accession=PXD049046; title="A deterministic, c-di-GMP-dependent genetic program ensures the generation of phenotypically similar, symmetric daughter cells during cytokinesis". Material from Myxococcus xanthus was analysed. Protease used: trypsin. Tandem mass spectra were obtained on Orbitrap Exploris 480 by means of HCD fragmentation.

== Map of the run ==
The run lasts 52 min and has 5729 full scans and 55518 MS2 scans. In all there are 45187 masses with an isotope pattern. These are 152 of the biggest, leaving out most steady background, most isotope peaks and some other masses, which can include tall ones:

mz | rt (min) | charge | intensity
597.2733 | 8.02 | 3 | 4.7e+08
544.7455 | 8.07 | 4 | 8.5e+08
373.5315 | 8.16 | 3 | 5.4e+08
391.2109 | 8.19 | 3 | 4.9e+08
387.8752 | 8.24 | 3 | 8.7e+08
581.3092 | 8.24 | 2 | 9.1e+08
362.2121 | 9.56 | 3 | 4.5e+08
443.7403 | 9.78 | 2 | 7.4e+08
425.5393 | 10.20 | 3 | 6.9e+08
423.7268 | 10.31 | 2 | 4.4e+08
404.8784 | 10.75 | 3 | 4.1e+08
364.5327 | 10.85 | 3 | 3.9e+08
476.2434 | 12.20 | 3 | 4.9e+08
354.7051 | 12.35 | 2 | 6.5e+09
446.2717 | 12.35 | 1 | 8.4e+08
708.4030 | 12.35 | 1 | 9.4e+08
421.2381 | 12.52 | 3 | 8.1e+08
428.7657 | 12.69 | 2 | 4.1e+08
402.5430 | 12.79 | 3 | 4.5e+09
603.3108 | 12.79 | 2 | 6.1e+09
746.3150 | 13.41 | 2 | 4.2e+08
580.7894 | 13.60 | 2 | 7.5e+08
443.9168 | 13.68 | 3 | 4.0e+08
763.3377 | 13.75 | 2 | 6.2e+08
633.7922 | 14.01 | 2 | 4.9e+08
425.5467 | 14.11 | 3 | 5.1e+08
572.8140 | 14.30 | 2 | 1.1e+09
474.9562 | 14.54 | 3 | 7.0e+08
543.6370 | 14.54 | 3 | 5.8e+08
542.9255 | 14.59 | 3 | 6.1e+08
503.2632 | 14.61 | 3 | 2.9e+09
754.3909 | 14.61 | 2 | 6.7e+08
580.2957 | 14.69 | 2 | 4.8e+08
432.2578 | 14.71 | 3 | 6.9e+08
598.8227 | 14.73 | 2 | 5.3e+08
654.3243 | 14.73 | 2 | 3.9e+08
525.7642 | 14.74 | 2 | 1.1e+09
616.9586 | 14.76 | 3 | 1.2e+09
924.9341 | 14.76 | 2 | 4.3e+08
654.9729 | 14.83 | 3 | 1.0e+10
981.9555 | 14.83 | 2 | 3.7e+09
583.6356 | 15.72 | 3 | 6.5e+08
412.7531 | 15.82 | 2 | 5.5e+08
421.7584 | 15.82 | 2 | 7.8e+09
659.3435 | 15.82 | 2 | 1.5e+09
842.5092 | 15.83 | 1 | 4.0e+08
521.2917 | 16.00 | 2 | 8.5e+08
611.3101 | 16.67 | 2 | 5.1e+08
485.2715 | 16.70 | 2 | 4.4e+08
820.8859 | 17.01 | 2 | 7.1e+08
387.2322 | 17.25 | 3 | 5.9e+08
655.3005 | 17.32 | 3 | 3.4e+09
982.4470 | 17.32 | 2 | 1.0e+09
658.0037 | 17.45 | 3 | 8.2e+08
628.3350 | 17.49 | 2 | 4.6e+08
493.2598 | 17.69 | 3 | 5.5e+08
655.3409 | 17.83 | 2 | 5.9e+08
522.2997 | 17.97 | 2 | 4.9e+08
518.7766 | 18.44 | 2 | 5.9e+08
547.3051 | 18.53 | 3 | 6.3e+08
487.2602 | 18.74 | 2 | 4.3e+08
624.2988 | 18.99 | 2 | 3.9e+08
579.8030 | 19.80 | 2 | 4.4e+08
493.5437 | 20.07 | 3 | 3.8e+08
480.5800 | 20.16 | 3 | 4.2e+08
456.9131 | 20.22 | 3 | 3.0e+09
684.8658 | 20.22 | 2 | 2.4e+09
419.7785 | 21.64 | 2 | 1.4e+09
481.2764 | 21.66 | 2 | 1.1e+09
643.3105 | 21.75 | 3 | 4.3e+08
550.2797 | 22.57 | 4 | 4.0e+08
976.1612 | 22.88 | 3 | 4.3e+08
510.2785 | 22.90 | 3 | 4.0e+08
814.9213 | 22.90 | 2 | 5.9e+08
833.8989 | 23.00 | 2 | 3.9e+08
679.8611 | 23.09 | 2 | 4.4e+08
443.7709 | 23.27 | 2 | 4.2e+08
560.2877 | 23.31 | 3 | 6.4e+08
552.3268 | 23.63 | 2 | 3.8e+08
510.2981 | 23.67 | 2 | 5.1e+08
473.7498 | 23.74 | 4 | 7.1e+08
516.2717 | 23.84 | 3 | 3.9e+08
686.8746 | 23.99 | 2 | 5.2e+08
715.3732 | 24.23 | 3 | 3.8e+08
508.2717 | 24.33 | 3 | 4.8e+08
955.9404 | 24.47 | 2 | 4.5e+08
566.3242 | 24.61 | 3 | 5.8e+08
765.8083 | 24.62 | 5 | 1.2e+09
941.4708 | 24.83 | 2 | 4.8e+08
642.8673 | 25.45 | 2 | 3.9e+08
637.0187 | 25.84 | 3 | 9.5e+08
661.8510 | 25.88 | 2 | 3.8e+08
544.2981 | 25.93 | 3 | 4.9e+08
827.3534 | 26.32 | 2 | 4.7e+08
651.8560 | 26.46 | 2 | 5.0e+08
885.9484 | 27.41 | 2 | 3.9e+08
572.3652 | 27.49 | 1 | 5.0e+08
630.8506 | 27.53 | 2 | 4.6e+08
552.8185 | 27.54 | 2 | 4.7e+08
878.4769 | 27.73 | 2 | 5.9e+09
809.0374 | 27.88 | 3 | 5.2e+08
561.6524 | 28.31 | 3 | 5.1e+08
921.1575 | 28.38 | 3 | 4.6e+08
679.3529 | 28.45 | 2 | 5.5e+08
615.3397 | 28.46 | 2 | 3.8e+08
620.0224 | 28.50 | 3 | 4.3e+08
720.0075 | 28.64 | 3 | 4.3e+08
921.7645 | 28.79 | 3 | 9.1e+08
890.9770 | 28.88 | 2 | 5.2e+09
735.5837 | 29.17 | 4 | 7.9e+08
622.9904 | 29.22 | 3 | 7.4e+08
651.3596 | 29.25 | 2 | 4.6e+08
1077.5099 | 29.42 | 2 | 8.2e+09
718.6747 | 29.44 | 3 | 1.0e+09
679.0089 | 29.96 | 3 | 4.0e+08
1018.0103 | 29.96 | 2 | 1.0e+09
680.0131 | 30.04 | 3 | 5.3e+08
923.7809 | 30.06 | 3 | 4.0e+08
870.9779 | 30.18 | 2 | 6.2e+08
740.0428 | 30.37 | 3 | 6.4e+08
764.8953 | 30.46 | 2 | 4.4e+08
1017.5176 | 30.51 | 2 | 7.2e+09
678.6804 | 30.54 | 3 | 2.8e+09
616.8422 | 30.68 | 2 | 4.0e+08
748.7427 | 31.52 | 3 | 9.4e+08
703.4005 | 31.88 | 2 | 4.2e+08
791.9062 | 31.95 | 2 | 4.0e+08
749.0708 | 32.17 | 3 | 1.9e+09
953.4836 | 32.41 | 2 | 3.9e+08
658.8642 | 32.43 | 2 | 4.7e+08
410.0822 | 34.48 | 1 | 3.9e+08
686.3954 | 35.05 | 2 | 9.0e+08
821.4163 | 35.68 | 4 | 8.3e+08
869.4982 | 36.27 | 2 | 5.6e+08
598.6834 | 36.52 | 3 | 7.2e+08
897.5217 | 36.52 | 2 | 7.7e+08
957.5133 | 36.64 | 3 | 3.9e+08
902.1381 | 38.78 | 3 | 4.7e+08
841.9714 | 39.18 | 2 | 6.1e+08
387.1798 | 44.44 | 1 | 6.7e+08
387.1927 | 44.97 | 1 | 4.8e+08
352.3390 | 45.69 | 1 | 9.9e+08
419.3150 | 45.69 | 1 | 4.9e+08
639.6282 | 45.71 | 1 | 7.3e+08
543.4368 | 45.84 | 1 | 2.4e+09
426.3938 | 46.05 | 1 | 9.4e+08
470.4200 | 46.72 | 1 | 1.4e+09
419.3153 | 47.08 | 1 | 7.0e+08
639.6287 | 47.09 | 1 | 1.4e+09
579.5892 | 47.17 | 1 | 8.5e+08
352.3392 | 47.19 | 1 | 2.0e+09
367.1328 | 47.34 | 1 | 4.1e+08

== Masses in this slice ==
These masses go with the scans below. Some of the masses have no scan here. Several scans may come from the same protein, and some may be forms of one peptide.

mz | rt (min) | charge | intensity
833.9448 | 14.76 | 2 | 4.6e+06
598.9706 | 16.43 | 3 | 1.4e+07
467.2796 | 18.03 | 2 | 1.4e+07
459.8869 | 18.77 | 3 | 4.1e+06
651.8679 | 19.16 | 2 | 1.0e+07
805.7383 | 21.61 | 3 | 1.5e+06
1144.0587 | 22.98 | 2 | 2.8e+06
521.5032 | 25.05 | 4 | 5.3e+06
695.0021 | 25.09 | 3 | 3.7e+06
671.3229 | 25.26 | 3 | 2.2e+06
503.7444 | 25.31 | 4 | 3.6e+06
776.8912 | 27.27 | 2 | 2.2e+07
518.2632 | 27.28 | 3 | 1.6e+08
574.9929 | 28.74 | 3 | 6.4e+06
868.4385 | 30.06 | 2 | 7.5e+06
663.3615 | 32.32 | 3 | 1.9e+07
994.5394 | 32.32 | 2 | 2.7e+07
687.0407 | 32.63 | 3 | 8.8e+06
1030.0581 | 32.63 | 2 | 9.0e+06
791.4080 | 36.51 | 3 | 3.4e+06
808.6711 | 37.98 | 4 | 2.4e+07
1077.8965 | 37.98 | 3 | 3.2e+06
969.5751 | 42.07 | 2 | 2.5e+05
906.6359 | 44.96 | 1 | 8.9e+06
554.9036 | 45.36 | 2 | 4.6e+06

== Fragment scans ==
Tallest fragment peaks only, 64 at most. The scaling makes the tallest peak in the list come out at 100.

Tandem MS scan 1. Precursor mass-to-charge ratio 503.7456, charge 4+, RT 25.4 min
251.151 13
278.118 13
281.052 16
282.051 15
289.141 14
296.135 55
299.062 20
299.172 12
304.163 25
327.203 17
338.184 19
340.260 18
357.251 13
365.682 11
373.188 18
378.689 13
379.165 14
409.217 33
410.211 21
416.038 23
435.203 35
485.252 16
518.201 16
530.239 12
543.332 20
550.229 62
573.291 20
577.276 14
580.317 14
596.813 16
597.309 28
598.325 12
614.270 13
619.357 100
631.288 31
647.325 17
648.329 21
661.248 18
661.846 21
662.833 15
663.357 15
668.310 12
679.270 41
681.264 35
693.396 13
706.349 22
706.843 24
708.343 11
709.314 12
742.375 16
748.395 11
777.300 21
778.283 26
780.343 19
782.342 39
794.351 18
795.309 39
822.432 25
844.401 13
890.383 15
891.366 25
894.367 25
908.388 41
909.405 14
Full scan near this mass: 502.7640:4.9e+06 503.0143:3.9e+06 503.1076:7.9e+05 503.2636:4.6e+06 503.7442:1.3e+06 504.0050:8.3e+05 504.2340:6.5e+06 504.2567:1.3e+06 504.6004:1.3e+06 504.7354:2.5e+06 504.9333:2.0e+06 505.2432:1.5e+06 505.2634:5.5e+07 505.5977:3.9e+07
Peaks accounted for: 296.135: b3 | 304.163: y2 | 409.217: b4 | 435.203: y3 | 550.229: y4 | 679.270: y5 | 748.395: b7
Matches:
#1 SAHIPELKAEWAEDMER: 90%
Protein: Corrinoid adenosyltransferase (MXAN_5941, Q1CZU5)

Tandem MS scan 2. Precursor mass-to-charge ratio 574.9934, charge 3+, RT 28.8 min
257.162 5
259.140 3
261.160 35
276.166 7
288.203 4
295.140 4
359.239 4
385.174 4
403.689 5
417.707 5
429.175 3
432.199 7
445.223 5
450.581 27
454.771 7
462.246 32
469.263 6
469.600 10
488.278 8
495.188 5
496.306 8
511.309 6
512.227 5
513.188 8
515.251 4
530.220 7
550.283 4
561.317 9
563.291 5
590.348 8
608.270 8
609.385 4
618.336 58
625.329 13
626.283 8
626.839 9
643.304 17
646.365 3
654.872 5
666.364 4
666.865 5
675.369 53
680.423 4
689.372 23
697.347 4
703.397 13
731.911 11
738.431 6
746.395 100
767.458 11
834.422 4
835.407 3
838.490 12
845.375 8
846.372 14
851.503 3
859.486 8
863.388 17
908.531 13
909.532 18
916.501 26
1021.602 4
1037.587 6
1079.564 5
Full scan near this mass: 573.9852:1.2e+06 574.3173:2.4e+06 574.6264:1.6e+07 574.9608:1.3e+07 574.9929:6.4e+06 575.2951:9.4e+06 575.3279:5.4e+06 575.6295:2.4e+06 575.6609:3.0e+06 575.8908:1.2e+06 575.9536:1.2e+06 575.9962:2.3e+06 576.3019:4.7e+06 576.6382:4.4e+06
Peaks accounted for: 261.160: b2 | 359.239: y3 | 450.581: y14^3 | 488.278: y15^3 | 496.306: y4 | 609.385: y5 | 618.336: y13-NH3^2 | 626.839: y13^2 | 666.364: y14-H2O^2 | 666.865: y14-H2O^2 M+1 | 675.369: y14^2 | 680.423: y6 | 731.911: y15^2 | 767.458: y7 | 838.490: y8 | 909.532: y9 | 1037.587: y10
Matches:
#1 FILPGGTQAASALHLAR: 99%
Protein: Corrinoid adenosyltransferase (MXAN_5941, Q1CZU5)

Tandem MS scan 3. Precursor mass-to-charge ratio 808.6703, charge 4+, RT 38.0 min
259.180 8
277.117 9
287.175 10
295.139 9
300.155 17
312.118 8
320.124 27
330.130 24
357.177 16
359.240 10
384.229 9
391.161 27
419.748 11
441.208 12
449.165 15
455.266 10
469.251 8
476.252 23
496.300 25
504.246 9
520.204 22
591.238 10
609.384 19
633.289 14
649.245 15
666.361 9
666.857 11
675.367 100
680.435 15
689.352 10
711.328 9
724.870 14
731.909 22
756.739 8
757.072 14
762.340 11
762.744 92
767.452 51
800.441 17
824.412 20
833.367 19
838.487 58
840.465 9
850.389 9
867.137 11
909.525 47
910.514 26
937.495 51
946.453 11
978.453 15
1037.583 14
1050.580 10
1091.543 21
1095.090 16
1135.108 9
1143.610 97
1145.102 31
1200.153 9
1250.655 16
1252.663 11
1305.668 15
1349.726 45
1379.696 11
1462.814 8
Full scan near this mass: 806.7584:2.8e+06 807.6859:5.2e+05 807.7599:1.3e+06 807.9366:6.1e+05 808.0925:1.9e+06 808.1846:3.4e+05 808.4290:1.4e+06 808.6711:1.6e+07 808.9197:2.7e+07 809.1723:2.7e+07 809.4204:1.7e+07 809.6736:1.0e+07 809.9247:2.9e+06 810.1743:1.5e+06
Relative to scan 2, this peptide measures about 1508.69 Da heavier. Shared peaks include scan 2's y4, y5, y7, y8, y9, y10, y14^2 and y15^2.
Peaks accounted for: 277.117: internal FE | 300.155: b3 | 312.118: internal EAE-H2O | 320.124: internal DGF | 330.130: internal EAE | 357.177: b4 | 359.240: y3 | 384.229: y7^2 | 419.748: y8^2 | 441.208: internal PGGTQ | 449.165: internal DGFE | 455.266: y9^2 | 476.252: a5 | 496.300: y4 | 504.246: b5 | 609.384: y5 | 633.289: b6 | 666.361: y14-H2O^2 | 666.857: y14-NH3^2 | 675.367: y14^2 | 711.328: internal PPMTHF | 731.909: y15^2 | 762.744: y22^3 | 767.452: y7 | 800.441: y23^3 | 833.367: b8 | 838.487: y8 | 867.137: y25^3 | 909.525: y9 | 946.453: b9 | 1037.583: y10 | 1095.090: y21^2 | 1135.108: y22-NH3^2 | 1143.610: y22^2 | 1200.153: y23^2 | 1349.726: y14 | 1462.814: y15
Matches:
#1 AIDGFEAELPPMTHFILPGGTQAASALHLAR: 99%
Protein: Corrinoid adenosyltransferase (MXAN_5941, Q1CZU5)

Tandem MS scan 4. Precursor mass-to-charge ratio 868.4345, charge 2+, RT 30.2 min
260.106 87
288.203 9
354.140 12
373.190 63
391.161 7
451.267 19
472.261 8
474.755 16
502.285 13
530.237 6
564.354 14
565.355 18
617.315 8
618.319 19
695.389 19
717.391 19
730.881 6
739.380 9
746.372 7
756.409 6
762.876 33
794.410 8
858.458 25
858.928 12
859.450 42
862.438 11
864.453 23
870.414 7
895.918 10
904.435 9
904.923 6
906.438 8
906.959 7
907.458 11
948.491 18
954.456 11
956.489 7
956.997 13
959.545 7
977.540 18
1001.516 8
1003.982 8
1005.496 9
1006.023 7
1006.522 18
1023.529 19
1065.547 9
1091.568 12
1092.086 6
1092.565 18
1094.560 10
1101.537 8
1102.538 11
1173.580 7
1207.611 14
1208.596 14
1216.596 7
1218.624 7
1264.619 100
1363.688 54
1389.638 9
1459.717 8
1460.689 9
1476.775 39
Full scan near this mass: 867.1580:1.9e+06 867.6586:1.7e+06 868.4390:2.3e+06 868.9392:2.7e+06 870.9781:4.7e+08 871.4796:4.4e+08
Peaks accounted for: 260.106: b2 | 373.190: b3 | 472.261: b4 | 618.319: y5 | 717.391: y6 | 794.410: y14-NH3^2 | 864.453: y7 | 959.545: y8-H2O | 977.540: y8 | 1092.565: y9 | 1101.537: b10-NH3 | 1207.611: y10 | 1264.619: y11 | 1363.688: y12 | 1476.775: y13
Matches:
#1 MQLVGDDLFVTNVER: 99%
Protein: Enolase (eno, Q1D401)

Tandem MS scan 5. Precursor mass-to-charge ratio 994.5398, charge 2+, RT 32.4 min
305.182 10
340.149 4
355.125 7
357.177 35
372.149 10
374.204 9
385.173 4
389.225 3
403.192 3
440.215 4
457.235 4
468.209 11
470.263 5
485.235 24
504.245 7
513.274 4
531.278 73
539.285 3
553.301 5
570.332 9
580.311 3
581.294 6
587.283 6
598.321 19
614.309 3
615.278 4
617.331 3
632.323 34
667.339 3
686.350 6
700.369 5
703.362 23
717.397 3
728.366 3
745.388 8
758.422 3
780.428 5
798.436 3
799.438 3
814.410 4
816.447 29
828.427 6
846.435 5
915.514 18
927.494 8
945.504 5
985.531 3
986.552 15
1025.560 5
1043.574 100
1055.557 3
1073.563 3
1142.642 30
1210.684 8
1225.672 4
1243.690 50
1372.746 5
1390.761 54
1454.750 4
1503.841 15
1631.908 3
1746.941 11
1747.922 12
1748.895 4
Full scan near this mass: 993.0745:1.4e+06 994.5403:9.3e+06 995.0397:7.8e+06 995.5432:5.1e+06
Peaks accounted for: 305.182: y3 | 340.149: b3-NH3 | 357.177: b3 | 372.149: internal QDQ | 385.173: internal TPEG | 468.209: b4-NH3 | 485.235: b4 | 504.245: internal DQLF | 531.278: y5 | 580.311: b5-H2O | 581.294: b5-NH3 | 598.321: b5 | 614.309: y6-H2O | 632.323: y6 | 703.362: y7 | 717.397: a6 | 728.366: b6-NH3 | 745.388: b6 | 798.436: y8-H2O | 816.447: y8 | 828.427: b7-H2O | 846.435: b7 | 915.514: y9 | 927.494: b8-H2O | 945.504: b8 | 985.531: p-H2O^2 | 986.552: y10 | 1025.560: y11-H2O | 1043.574: y11 | 1055.557: b10-H2O | 1073.563: b10 | 1142.642: y12 | 1225.672: y13-H2O | 1243.690: y13 | 1372.746: y14-H2O | 1390.761: y14 | 1503.841: y15 | 1631.908: y16 | 1746.941: y17
Matches:
#1 LQDQLFTVGAVLATPEGTK: 99%
Protein: Corrinoid adenosyltransferase (MXAN_5941, Q1CZU5)

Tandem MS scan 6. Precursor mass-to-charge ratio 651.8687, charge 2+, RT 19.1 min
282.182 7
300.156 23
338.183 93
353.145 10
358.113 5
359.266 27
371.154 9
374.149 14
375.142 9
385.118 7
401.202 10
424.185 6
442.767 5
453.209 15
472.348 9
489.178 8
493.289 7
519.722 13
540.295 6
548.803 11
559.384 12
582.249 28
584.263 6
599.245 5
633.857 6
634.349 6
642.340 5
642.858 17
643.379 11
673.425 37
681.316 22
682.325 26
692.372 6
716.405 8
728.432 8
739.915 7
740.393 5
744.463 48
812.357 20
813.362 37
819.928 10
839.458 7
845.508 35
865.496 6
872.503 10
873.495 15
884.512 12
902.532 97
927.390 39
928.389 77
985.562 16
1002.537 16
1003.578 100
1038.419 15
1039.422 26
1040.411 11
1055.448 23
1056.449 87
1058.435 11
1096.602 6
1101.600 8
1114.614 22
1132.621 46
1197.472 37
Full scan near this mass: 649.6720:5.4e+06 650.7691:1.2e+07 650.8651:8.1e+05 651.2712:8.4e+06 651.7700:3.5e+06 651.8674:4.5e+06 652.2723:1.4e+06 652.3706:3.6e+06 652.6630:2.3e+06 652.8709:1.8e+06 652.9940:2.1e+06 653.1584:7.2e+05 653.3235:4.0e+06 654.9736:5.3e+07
Peaks accounted for: 300.156: b3 | 359.266: y3 | 401.202: b4 | 442.767: y9-H2O^2 | 472.348: y4 | 493.289: y10-H2O^2 | 559.384: y5 | 642.858: p-H2O^2 | 673.425: y6 | 744.463: y7 | 845.508: y8 | 884.512: y9-H2O | 902.532: y9 | 985.562: y10-H2O | 1003.578: y10 | 1114.614: y11-H2O | 1132.621: y11
Matches:
#1 GIETGTANSILVK: 99%
Protein: Enolase (eno, Q1D401)
Probable second peptide in the scan: NMQDMVEDYR/2 at m/z 650.77, with 338.183: y2 | 374.149: b3 | 453.209: y3 | 489.178: b4 | 582.249: y4 | 681.316: y5 | 812.357: y6 | 927.390: y7 | 1055.448: y8

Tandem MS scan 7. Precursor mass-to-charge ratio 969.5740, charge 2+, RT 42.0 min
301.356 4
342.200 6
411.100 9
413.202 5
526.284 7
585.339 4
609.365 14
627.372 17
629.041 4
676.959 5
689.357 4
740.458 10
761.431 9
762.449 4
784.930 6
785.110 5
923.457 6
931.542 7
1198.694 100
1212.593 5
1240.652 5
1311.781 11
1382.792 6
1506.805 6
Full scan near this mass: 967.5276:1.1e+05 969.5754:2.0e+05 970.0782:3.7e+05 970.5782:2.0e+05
Peaks accounted for: 342.200: internal LVE | 609.365: b6-H2O | 627.372: b6 | 740.458: b7 | 761.431: y7 | 931.542: y9 | 1198.694: y12 | 1311.781: y13
Matches:
#1 TLVELALPGLAVPAAFVTR: 90%
Protein: Serine/threonine protein kinase (MXAN_5886, Q1D000)

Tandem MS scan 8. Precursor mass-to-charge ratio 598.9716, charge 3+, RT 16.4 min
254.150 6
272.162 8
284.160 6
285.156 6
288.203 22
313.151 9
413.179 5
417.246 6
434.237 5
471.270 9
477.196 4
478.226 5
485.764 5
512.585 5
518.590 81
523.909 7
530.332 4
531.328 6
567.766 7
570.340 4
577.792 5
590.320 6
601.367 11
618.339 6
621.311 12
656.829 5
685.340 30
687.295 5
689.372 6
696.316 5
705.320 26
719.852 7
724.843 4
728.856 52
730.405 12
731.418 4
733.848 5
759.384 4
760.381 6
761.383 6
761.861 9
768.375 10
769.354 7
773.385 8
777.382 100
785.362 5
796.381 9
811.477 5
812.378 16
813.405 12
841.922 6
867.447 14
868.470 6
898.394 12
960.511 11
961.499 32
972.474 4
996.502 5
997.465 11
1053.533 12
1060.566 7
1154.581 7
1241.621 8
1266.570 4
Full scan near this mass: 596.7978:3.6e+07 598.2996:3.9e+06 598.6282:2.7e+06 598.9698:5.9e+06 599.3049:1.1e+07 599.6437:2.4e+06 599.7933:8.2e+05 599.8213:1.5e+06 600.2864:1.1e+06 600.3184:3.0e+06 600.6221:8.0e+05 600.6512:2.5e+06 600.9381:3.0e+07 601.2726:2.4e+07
Peaks accounted for: 284.160: internal VPS | 288.203: y2 | 313.151: internal PSGA | 417.246: y3 | 434.237: y7^2 | 518.590: y15^3 | 530.332: y4 | 577.792: y10^2 | 601.367: y5 | 621.311: y11^2 | 656.829: y12^2 | 685.340: y13^2 | 719.852: y14-H2O^2 | 728.856: y14^2 | 730.405: y6 | 768.375: y15-H2O^2 | 777.382: y15^2 | 1053.533: y9 | 1154.581: y10 | 1241.621: y11
Matches:
#1 AAVPSGASTGEHEAIELR: 99%
Protein: Enolase (eno, Q1D401)

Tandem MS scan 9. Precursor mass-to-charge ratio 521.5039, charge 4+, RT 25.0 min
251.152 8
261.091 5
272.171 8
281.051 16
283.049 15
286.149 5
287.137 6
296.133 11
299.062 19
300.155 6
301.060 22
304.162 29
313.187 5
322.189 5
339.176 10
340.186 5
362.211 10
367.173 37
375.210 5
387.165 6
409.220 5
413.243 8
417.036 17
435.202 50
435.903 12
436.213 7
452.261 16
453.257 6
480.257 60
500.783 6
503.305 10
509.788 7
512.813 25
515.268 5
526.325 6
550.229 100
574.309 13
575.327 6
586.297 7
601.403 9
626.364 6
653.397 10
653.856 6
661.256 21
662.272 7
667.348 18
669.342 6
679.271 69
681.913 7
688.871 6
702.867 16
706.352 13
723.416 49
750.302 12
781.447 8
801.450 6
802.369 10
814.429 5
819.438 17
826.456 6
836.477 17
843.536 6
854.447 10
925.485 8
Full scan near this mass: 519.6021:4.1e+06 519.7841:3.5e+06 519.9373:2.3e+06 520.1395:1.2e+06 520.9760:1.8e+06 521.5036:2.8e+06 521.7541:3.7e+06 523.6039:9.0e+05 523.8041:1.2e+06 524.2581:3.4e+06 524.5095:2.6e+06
Relative to scan 1, this peptide measures about 71.03 Da heavier. The peaks in common include scan 1's y2, y3, y4 and y5. Shifted by that mass: scan 1's b3 to 367.173 (b4 here), b4 to 480.257 (b5 here), b7 to 819.438 (b8 here).
Peaks accounted for: 251.152: internal HI | 261.091: internal ME | 286.149: y2-H2O | 287.137: y2-NH3 | 296.133: internal SAH | 304.162: y2 | 322.189: internal AHI | 339.176: a4 | 340.186: internal IPE | 367.173: b4 | 387.165: internal AEW | 409.220: internal SAHI | 435.202: y3 | 452.261: a5 | 480.257: b5 | 500.783: b10-H2O^2 | 509.788: b10^2 | 550.229: y4 | 574.309: b11^2 | 661.256: y5-H2O | 667.348: b12^2 | 679.271: y5 | 702.867: b13^2 | 706.352: b7 | 750.302: y6 | 802.369: y13^2 | 819.438: b8
Matches:
#1 ASAHIPELKAEWAEDMER: 99%
Protein: Corrinoid adenosyltransferase (MXAN_5941, Q1CZU5)

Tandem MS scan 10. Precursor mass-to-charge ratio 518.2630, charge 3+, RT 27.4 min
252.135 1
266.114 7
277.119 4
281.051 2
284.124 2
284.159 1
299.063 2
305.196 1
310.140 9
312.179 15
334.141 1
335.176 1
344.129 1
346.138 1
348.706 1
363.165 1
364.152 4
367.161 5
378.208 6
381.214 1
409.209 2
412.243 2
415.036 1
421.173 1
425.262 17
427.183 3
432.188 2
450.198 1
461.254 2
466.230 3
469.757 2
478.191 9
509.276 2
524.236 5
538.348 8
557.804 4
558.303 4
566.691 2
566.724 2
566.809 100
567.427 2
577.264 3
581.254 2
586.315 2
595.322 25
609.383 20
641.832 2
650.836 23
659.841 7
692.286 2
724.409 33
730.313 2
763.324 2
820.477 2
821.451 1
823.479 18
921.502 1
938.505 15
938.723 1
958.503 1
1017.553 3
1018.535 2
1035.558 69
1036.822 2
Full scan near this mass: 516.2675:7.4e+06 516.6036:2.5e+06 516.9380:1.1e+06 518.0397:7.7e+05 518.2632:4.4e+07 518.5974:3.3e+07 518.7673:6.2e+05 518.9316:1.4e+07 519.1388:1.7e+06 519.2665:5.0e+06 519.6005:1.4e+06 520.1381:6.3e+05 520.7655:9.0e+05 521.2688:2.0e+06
Peaks accounted for: 252.135: internal GPP | 266.114: internal EGP-H2O | 277.119: internal FE | 284.124: internal EGP | 305.196: y5^2 | 310.140: internal PPD | 312.179: y2 | 334.141: internal FEG | 346.138: b3-H2O | 364.152: b3 | 367.161: internal GPPD | 409.209: internal PPDV | 412.243: y7^2 | 421.173: b4 | 425.262: y3 | 427.183: internal PDVD | 469.757: y8^2 | 509.276: y9-H2O^2 | 524.236: internal PPDVD | 538.348: y4 | 557.804: y10-H2O^2 | 558.303: y10-NH3^2 | 566.809: y10^2 | 586.315: y11-H2O^2 | 595.322: y11^2 | 609.383: y5 | 650.836: y12-H2O^2 | 659.841: y12^2 | 724.409: y6 | 730.313: b7 | 823.479: y7 | 938.505: y8 | 1017.553: y9-H2O | 1018.535: y9-NH3 | 1035.558: y9
Matches:
#1 SFEGPPDVDALLHR: 99%
Protein: Corrinoid adenosyltransferase (MXAN_5941, Q1CZU5)

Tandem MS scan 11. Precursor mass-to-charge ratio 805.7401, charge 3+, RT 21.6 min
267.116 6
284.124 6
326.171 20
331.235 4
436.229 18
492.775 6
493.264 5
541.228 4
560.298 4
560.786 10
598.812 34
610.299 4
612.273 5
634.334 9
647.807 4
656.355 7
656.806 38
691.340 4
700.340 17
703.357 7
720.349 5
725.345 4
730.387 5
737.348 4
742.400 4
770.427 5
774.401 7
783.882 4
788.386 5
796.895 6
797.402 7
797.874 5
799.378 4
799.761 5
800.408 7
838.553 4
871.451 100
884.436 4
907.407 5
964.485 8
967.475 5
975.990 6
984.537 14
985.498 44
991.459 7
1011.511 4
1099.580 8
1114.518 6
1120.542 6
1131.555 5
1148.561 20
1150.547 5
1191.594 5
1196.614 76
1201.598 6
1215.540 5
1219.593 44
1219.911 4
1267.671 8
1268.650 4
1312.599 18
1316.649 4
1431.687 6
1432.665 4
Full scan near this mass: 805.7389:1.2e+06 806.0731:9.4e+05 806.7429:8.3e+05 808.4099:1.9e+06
Peaks accounted for: 284.124: internal APD | 326.171: internal PDL | 331.235: y3 | 436.229: b9^2 | 492.775: y9^2 | 541.228: internal PANEE | 598.812: y11^2 | 610.299: b13^2 | 634.334: y12^2 | 703.357: y6 | 725.345: y22^3 | 742.400: b8 | 774.401: y7 | 871.451: b9 | 967.475: b11-H2O | 984.537: y9 | 985.498: b11 | 1099.580: y10 | 1148.561: b12 | 1196.614: y11 | 1201.598: b13-H2O | 1219.593: b13 | 1267.671: y12 | 1316.649: b14 | 1431.687: b15
Matches:
#1 KLATGVGDEGGYAPDLPANEEALK: 90%
Protein: Enolase (eno, Q1D401)

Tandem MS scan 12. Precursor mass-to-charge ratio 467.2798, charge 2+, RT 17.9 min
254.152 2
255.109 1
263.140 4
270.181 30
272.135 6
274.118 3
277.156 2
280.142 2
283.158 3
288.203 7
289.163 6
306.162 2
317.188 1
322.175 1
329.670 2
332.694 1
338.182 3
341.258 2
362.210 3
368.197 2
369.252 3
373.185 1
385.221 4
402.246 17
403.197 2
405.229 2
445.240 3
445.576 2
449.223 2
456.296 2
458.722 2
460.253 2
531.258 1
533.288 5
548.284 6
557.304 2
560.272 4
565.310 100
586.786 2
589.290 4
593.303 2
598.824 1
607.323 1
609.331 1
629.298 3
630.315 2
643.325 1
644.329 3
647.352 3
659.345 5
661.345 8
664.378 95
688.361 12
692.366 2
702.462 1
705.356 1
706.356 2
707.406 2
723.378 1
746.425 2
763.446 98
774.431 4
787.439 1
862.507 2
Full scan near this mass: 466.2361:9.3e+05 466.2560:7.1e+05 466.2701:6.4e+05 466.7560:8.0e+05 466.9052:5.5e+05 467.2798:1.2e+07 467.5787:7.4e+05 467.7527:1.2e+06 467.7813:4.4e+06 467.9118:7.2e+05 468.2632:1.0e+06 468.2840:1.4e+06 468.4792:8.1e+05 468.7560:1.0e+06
Peaks accounted for: 263.140: internal VY | 270.181: b3 | 272.135: y2-NH3 | 277.156: internal YL | 283.158: y4^2 | 289.163: y2 | 332.694: y5^2 | 362.210: internal VVY | 369.252: b4 | 385.221: y3-NH3 | 402.246: y3 | 548.284: y4-NH3 | 565.310: y4 | 647.352: y5-NH3 | 664.378: y5 | 746.425: y6-NH3 | 763.446: y6 | 862.507: y7
Matches:
#1 AVVVYLNR: 99%
Protein: Corrinoid adenosyltransferase (MXAN_5941, Q1CZU5)

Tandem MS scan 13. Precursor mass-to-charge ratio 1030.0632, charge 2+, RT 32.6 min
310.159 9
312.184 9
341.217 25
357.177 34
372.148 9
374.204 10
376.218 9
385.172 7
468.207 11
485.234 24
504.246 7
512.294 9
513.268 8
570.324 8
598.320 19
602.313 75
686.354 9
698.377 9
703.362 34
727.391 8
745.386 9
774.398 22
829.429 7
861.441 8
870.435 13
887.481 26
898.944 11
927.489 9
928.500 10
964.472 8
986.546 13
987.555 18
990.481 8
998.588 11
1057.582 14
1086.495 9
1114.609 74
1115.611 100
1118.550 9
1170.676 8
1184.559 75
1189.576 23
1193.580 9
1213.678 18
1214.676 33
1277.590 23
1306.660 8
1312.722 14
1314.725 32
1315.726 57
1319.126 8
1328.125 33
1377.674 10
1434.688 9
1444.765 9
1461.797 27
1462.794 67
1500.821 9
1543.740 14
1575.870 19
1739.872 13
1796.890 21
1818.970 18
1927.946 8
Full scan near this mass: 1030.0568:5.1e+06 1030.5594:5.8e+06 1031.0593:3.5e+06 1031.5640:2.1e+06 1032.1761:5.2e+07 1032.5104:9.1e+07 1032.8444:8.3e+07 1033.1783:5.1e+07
Against scan 5, this peptide measures about 71.05 Da heavier. The peaks in common include scan 5's b3, b4, b5 and b6. Shifted by that mass: that scan's y3 to 376.218 (y4 here), y5 to 602.313 (y6 here), y6 to 703.362 (y7 here), y7 to 774.398 (y8 here), y8 to 887.481 (y9 here).
Peaks accounted for: 341.217: internal GAVL | 357.177: b3 | 376.218: y4 | 385.172: internal TPEG | 468.207: b4-NH3 | 485.234: b4 | 504.246: internal DQLF | 513.268: internal PEGTK | 570.324: a5 | 598.320: b5 | 602.313: y6 | 703.362: y7 | 745.386: b6 | 774.398: y8 | 887.481: y9 | 927.489: b8-H2O | 928.500: b8-H2O M+1 | 986.546: y10 | 1057.582: y11 | 1114.609: y12 | 1115.611: y12 M+1 | 1213.678: y13 | 1314.725: y14 | 1444.765: y15-NH3 | 1461.797: y15
Matches:
#1 LQDQLFTVGAVLATPEGTKA: 90%
Protein: Corrinoid adenosyltransferase (MXAN_5941, Q1CZU5)

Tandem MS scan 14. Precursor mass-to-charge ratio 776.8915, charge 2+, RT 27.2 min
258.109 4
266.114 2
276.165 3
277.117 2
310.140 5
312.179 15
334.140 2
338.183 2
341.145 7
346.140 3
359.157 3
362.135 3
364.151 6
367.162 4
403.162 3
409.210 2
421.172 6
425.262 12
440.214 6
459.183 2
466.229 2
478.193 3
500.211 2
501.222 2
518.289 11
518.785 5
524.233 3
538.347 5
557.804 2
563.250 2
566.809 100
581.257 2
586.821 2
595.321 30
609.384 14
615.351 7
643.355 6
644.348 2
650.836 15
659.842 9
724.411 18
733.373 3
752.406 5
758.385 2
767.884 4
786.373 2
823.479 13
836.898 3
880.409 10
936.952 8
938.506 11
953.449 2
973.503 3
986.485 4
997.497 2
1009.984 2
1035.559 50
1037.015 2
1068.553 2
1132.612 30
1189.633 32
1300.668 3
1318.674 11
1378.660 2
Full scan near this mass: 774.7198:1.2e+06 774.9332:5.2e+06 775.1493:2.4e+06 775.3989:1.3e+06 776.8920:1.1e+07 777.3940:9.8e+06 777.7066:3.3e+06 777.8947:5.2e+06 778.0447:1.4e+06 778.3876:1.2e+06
Same neutral mass as scan 10, in a different charge state and at about the same time. Shared peaks include scan 10's y5, y6, y7, y8, y9, y10^2, y11^2 and y12^2.
Peaks accounted for: 277.117: internal FE | 310.140: internal PPD | 312.179: y2 | 334.140: internal FEG | 346.140: b3-H2O | 364.151: b3 | 367.162: internal GPPD | 403.162: b4-H2O | 409.210: internal PPDV | 421.172: b4 | 425.262: y3 | 500.211: b5-H2O | 524.233: internal PPDVD | 538.347: y4 | 557.804: y10-H2O^2 | 566.809: y10^2 | 595.321: y11^2 | 609.384: y5 | 650.836: y12-H2O^2 | 659.842: y12^2 | 724.411: y6 | 733.373: y13^2 | 767.884: p-H2O^2 | 823.479: y7 | 938.506: y8 | 1035.559: y9 | 1132.612: y10 | 1189.633: y11 | 1300.668: y12-H2O | 1318.674: y12 | 1378.660: b13
Matches:
#1 SFEGPPDVDALLHR: 99%
Protein: Corrinoid adenosyltransferase (MXAN_5941, Q1CZU5)
Probable second peptide in the scan: DAATVISTMQEDMGKHPIETR/3 at m/z 777.37, with 258.109: b3 | 276.165: y2 | 359.157: b4 | 615.351: y5 | 752.406: y6

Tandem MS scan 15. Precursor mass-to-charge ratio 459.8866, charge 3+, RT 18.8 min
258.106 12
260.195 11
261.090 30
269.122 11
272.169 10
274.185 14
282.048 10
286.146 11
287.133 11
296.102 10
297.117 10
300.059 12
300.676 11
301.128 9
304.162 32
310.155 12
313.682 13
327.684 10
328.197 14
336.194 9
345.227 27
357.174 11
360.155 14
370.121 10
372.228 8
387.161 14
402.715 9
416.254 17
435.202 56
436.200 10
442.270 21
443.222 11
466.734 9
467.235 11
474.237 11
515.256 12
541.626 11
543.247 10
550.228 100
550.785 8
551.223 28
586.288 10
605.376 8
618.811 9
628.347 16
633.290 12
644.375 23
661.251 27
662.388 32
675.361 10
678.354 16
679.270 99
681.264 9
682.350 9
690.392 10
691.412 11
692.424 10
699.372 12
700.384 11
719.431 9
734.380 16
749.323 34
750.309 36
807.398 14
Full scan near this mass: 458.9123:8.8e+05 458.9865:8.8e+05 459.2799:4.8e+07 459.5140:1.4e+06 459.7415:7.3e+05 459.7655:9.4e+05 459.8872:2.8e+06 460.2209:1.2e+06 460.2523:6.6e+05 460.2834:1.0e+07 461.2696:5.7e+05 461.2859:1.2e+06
Against scan 1, this peptide measures about 634.32 Da lighter. The peaks in common include scan 1's y2, y3, y4 and y5.
Peaks accounted for: 287.133: y2-NH3 | 304.162: y2 | 435.202: y3 | 442.270: b4 | 550.228: y4 | 628.347: b5 | 679.270: y5 | 682.350: b6-NH3 | 750.309: y6
Matches:
#1 LKAEWAEDMER: 99%
Protein: Corrinoid adenosyltransferase (MXAN_5941, Q1CZU5)

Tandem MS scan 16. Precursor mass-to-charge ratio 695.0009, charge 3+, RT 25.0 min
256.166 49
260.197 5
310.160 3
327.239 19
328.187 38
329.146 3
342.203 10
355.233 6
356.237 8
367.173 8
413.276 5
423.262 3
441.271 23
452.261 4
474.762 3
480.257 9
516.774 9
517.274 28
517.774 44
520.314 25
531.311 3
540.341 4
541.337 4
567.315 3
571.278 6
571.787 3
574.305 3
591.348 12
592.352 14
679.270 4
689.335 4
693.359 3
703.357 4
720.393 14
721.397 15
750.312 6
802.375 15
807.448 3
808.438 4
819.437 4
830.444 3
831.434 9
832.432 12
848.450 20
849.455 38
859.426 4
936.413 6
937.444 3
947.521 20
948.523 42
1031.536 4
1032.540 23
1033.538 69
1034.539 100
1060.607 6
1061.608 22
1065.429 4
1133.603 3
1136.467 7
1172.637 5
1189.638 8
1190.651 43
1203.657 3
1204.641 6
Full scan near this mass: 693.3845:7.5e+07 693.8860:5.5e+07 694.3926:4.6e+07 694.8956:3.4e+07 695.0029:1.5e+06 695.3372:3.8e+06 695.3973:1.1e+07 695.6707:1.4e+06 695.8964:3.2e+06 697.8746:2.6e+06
Same neutral mass as scan 9, in a different charge state and at about the same time. Shared peaks include that scan's b4, b5, b8, b11^2, y5, y6 and y13^2.
Peaks accounted for: 367.173: b4 | 452.261: a5 | 480.257: b5 | 574.305: b11^2 | 679.270: y5 | 750.312: y6 | 802.375: y13^2 | 819.437: b8 | 1065.429: y8 | 1136.467: y9
Matches:
#1 ASAHIPELKAEWAEDMER: 90%
Protein: Corrinoid adenosyltransferase (MXAN_5941, Q1CZU5)
Probable second peptide in the scan: VVELVQEAPYLK/2 at m/z 694.40, with 260.197: y2 | 328.187: b3 | 423.262: y3 | 441.271: b4 | 520.314: y4 | 540.341: b5 | 591.348: y5 | 720.393: y6 | 848.450: y7 | 947.521: y8 | 1060.607: y9

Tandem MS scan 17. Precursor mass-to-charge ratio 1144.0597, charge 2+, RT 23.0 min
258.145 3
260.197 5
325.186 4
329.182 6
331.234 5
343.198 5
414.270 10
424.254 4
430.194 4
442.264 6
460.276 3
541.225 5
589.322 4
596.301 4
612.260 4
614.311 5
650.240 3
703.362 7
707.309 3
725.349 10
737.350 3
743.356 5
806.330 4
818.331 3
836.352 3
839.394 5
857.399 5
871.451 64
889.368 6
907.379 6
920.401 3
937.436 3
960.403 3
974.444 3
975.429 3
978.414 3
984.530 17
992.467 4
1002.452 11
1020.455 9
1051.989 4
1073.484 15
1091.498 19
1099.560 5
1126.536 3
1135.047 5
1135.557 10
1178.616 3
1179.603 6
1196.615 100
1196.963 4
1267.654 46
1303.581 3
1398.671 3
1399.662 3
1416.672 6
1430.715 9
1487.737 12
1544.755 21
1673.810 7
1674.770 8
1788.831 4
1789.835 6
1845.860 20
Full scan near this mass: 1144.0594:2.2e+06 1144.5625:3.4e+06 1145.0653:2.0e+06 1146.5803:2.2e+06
Compared with scan 11, the neutral mass is about 128.09 Da lighter. The peaks in common include scan 11's y3, y6, y9, y10, y11 and y12. Shifted by that mass: scan 11's b8 to 614.311 (b7 here), b9 to 743.356 (b8 here), b11 to 857.399 (b10 here), b12 to 1020.455 (b11 here), b13 to 1091.498 (b12 here).
Peaks accounted for: 258.145: internal TGV | 260.197: y2 | 325.186: b4-H2O | 329.182: internal ATGV | 331.234: y3 | 343.198: b4 | 414.270: a5 | 424.254: b5-H2O | 442.264: b5 | 460.276: y4 | 541.225: internal PANEE | 589.322: y5 | 596.301: b7-H2O | 612.260: internal PANEEA | 614.311: b7 | 703.362: y6 | 725.349: b8-H2O | 743.356: b8 | 839.394: b10-H2O | 857.399: b10 | 871.451: y8 | 984.530: y9 | 992.467: y20-H2O^2 | 1002.452: b11-H2O | 1020.455: b11 | 1051.989: y21^2 | 1073.484: b12-H2O | 1091.498: b12 | 1099.560: y10 | 1135.047: p-H2O^2 | 1135.557: p-H2O^2 M+1 | 1178.616: y11-H2O | 1196.615: y11 | 1267.654: y12 | 1303.581: b14 | 1416.672: b15 | 1430.715: y13 | 1487.737: y14 | 1544.755: y15 | 1673.810: y16 | 1788.831: y17 | 1789.835: y17 M+1 | 1845.860: y18
Matches:
#1 LATGVGDEGGYAPDLPANEEALK: 99%
Protein: Enolase (eno, Q1D401)

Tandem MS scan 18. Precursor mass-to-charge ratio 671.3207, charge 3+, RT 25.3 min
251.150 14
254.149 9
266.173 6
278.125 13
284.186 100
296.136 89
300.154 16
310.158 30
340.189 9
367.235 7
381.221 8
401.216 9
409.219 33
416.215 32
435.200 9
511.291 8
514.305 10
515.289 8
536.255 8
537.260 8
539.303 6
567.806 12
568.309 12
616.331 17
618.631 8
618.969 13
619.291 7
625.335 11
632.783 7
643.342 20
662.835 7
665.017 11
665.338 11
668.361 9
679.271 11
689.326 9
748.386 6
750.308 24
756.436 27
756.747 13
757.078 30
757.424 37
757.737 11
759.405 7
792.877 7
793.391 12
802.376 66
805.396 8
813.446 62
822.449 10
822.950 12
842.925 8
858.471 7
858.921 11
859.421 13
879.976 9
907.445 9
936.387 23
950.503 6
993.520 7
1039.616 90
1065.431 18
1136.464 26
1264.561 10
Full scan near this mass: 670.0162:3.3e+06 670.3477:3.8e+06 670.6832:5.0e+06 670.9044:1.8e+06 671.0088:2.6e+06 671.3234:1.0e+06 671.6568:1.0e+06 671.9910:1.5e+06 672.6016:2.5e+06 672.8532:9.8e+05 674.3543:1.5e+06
The same neutral mass as scan 1, at another charge and at about the same time. The peaks in common include that scan's b3, b4, y3 and y5.
Peaks accounted for: 278.125: b3-H2O | 296.136: b3 | 340.189: internal IPE | 381.221: a4 | 409.219: b4 | 435.200: y3 | 618.631: y15^3 | 618.969: y15^3 M+1 | 632.783: y10^2 | 668.361: internal PELKAE | 679.271: y5 | 689.326: y11^2 | 750.308: y6 | 802.376: y13^2 | 858.921: y14^2 | 859.421: y14^2 M+1 | 936.387: y7 | 1065.431: y8 | 1136.464: y9 | 1264.561: y10
Matches:
#1 SAHIPELKAEWAEDMER: 99%
Protein: Corrinoid adenosyltransferase (MXAN_5941, Q1CZU5)

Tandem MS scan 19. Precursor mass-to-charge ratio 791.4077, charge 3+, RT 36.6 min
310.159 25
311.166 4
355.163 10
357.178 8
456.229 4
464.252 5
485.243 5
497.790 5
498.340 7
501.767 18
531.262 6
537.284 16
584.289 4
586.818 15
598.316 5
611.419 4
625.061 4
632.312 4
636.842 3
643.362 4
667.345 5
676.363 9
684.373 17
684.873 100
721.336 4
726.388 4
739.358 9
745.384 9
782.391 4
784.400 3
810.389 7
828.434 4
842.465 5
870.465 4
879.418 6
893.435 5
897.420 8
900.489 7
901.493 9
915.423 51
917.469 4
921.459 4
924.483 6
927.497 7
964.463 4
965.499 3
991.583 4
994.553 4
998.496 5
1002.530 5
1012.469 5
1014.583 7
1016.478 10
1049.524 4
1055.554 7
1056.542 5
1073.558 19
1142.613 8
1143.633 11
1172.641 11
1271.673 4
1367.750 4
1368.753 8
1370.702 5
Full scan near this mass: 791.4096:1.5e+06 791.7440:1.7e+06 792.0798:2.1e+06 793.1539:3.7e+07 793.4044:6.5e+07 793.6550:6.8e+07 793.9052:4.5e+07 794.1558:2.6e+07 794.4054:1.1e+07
Compared with scan 13, the neutral mass is about 313.09 Da heavier. The peaks in common include that scan's b3, b4, b5 and b6. Moved by the same mass: scan 13's y6 to 915.423 (y7 here).
Peaks accounted for: 357.178: b3 | 485.243: b4 | 531.262: y3 | 584.289: internal GTK[Biotin]A | 598.316: b5 | 632.312: y4 | 745.384: b6 | 810.389: internal PEGTK[Biotin]A | 828.434: b7-H2O | 897.420: y7-H2O | 915.423: y7 | 927.497: b8-H2O | 1002.530: b9 | 1016.478: y8 | 1055.554: b10-H2O | 1056.542: b10-NH3 | 1073.558: b10 | 1172.641: b11 | 1370.702: y12
Matches:
#1 LQDQLFTVGAVLATPEGTK[Biotin]AS: 90%
Protein: Corrinoid adenosyltransferase (MXAN_5941, Q1CZU5)

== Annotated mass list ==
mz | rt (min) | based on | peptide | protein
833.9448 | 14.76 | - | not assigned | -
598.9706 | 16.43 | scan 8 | AAVPSGASTGEHEAIELR | eno
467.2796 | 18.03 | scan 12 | AVVVYLNR | Corrinoid adenosyltransferase (Q1CZU5)
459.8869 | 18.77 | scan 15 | LKAEWAEDMER | Corrinoid adenosyltransferase (Q1CZU5)
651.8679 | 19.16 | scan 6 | GIETGTANSILVK | eno
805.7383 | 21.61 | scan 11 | KLATGVGDEGGYAPDLPANEEALK | eno
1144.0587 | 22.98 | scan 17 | LATGVGDEGGYAPDLPANEEALK | eno
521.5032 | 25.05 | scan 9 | ASAHIPELKAEWAEDMER | Corrinoid adenosyltransferase (Q1CZU5)
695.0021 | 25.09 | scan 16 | ASAHIPELKAEWAEDMER | Corrinoid adenosyltransferase (Q1CZU5)
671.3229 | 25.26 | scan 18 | SAHIPELKAEWAEDMER | Corrinoid adenosyltransferase (Q1CZU5)
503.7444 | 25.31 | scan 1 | SAHIPELKAEWAEDMER | Corrinoid adenosyltransferase (Q1CZU5)
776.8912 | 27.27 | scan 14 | SFEGPPDVDALLHR | Corrinoid adenosyltransferase (Q1CZU5)
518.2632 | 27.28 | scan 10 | SFEGPPDVDALLHR | Corrinoid adenosyltransferase (Q1CZU5)
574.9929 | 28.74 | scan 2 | FILPGGTQAASALHLAR | Corrinoid adenosyltransferase (Q1CZU5)
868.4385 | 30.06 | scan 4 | MQLVGDDLFVTNVER | eno
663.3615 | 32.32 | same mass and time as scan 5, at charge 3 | LQDQLFTVGAVLATPEGTK | Corrinoid adenosyltransferase (Q1CZU5)
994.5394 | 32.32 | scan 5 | LQDQLFTVGAVLATPEGTK | Corrinoid adenosyltransferase (Q1CZU5)
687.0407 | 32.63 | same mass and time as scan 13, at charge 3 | LQDQLFTVGAVLATPEGTKA | Corrinoid adenosyltransferase (Q1CZU5)
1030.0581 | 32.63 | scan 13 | LQDQLFTVGAVLATPEGTKA | Corrinoid adenosyltransferase (Q1CZU5)
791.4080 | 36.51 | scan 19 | LQDQLFTVGAVLATPEGTK[Biotin]AS | Corrinoid adenosyltransferase (Q1CZU5)
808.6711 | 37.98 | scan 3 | AIDGFEAELPPMTHFILPGGTQAASALHLAR | Corrinoid adenosyltransferase (Q1CZU5)
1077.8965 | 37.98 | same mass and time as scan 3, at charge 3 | AIDGFEAELPPMTHFILPGGTQAASALHLAR | Corrinoid adenosyltransferase (Q1CZU5)
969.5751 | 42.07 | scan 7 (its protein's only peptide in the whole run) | TLVELALPGLAVPAAFVTR | Serine/threonine protein kinase (Q1D000) (rests on one peptide)
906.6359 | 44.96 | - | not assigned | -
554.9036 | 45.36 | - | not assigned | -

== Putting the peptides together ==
- Scans 1, 2, 3, 5, 9, 10, 12, 13, 14, 15, 16, 18 and 19: 10 peptides of Corrinoid adenosyltransferase (MXAN_5941, Q1CZU5). These scans cover residues 46-127 and 149-156 of its 186 residues.
- Scans 4, 6, 8, 11 and 17: 5 peptides of Enolase (eno, Q1D401). These scans cover residues 35-52, 197-220, 309-323 and 327-339 of its 432 residues.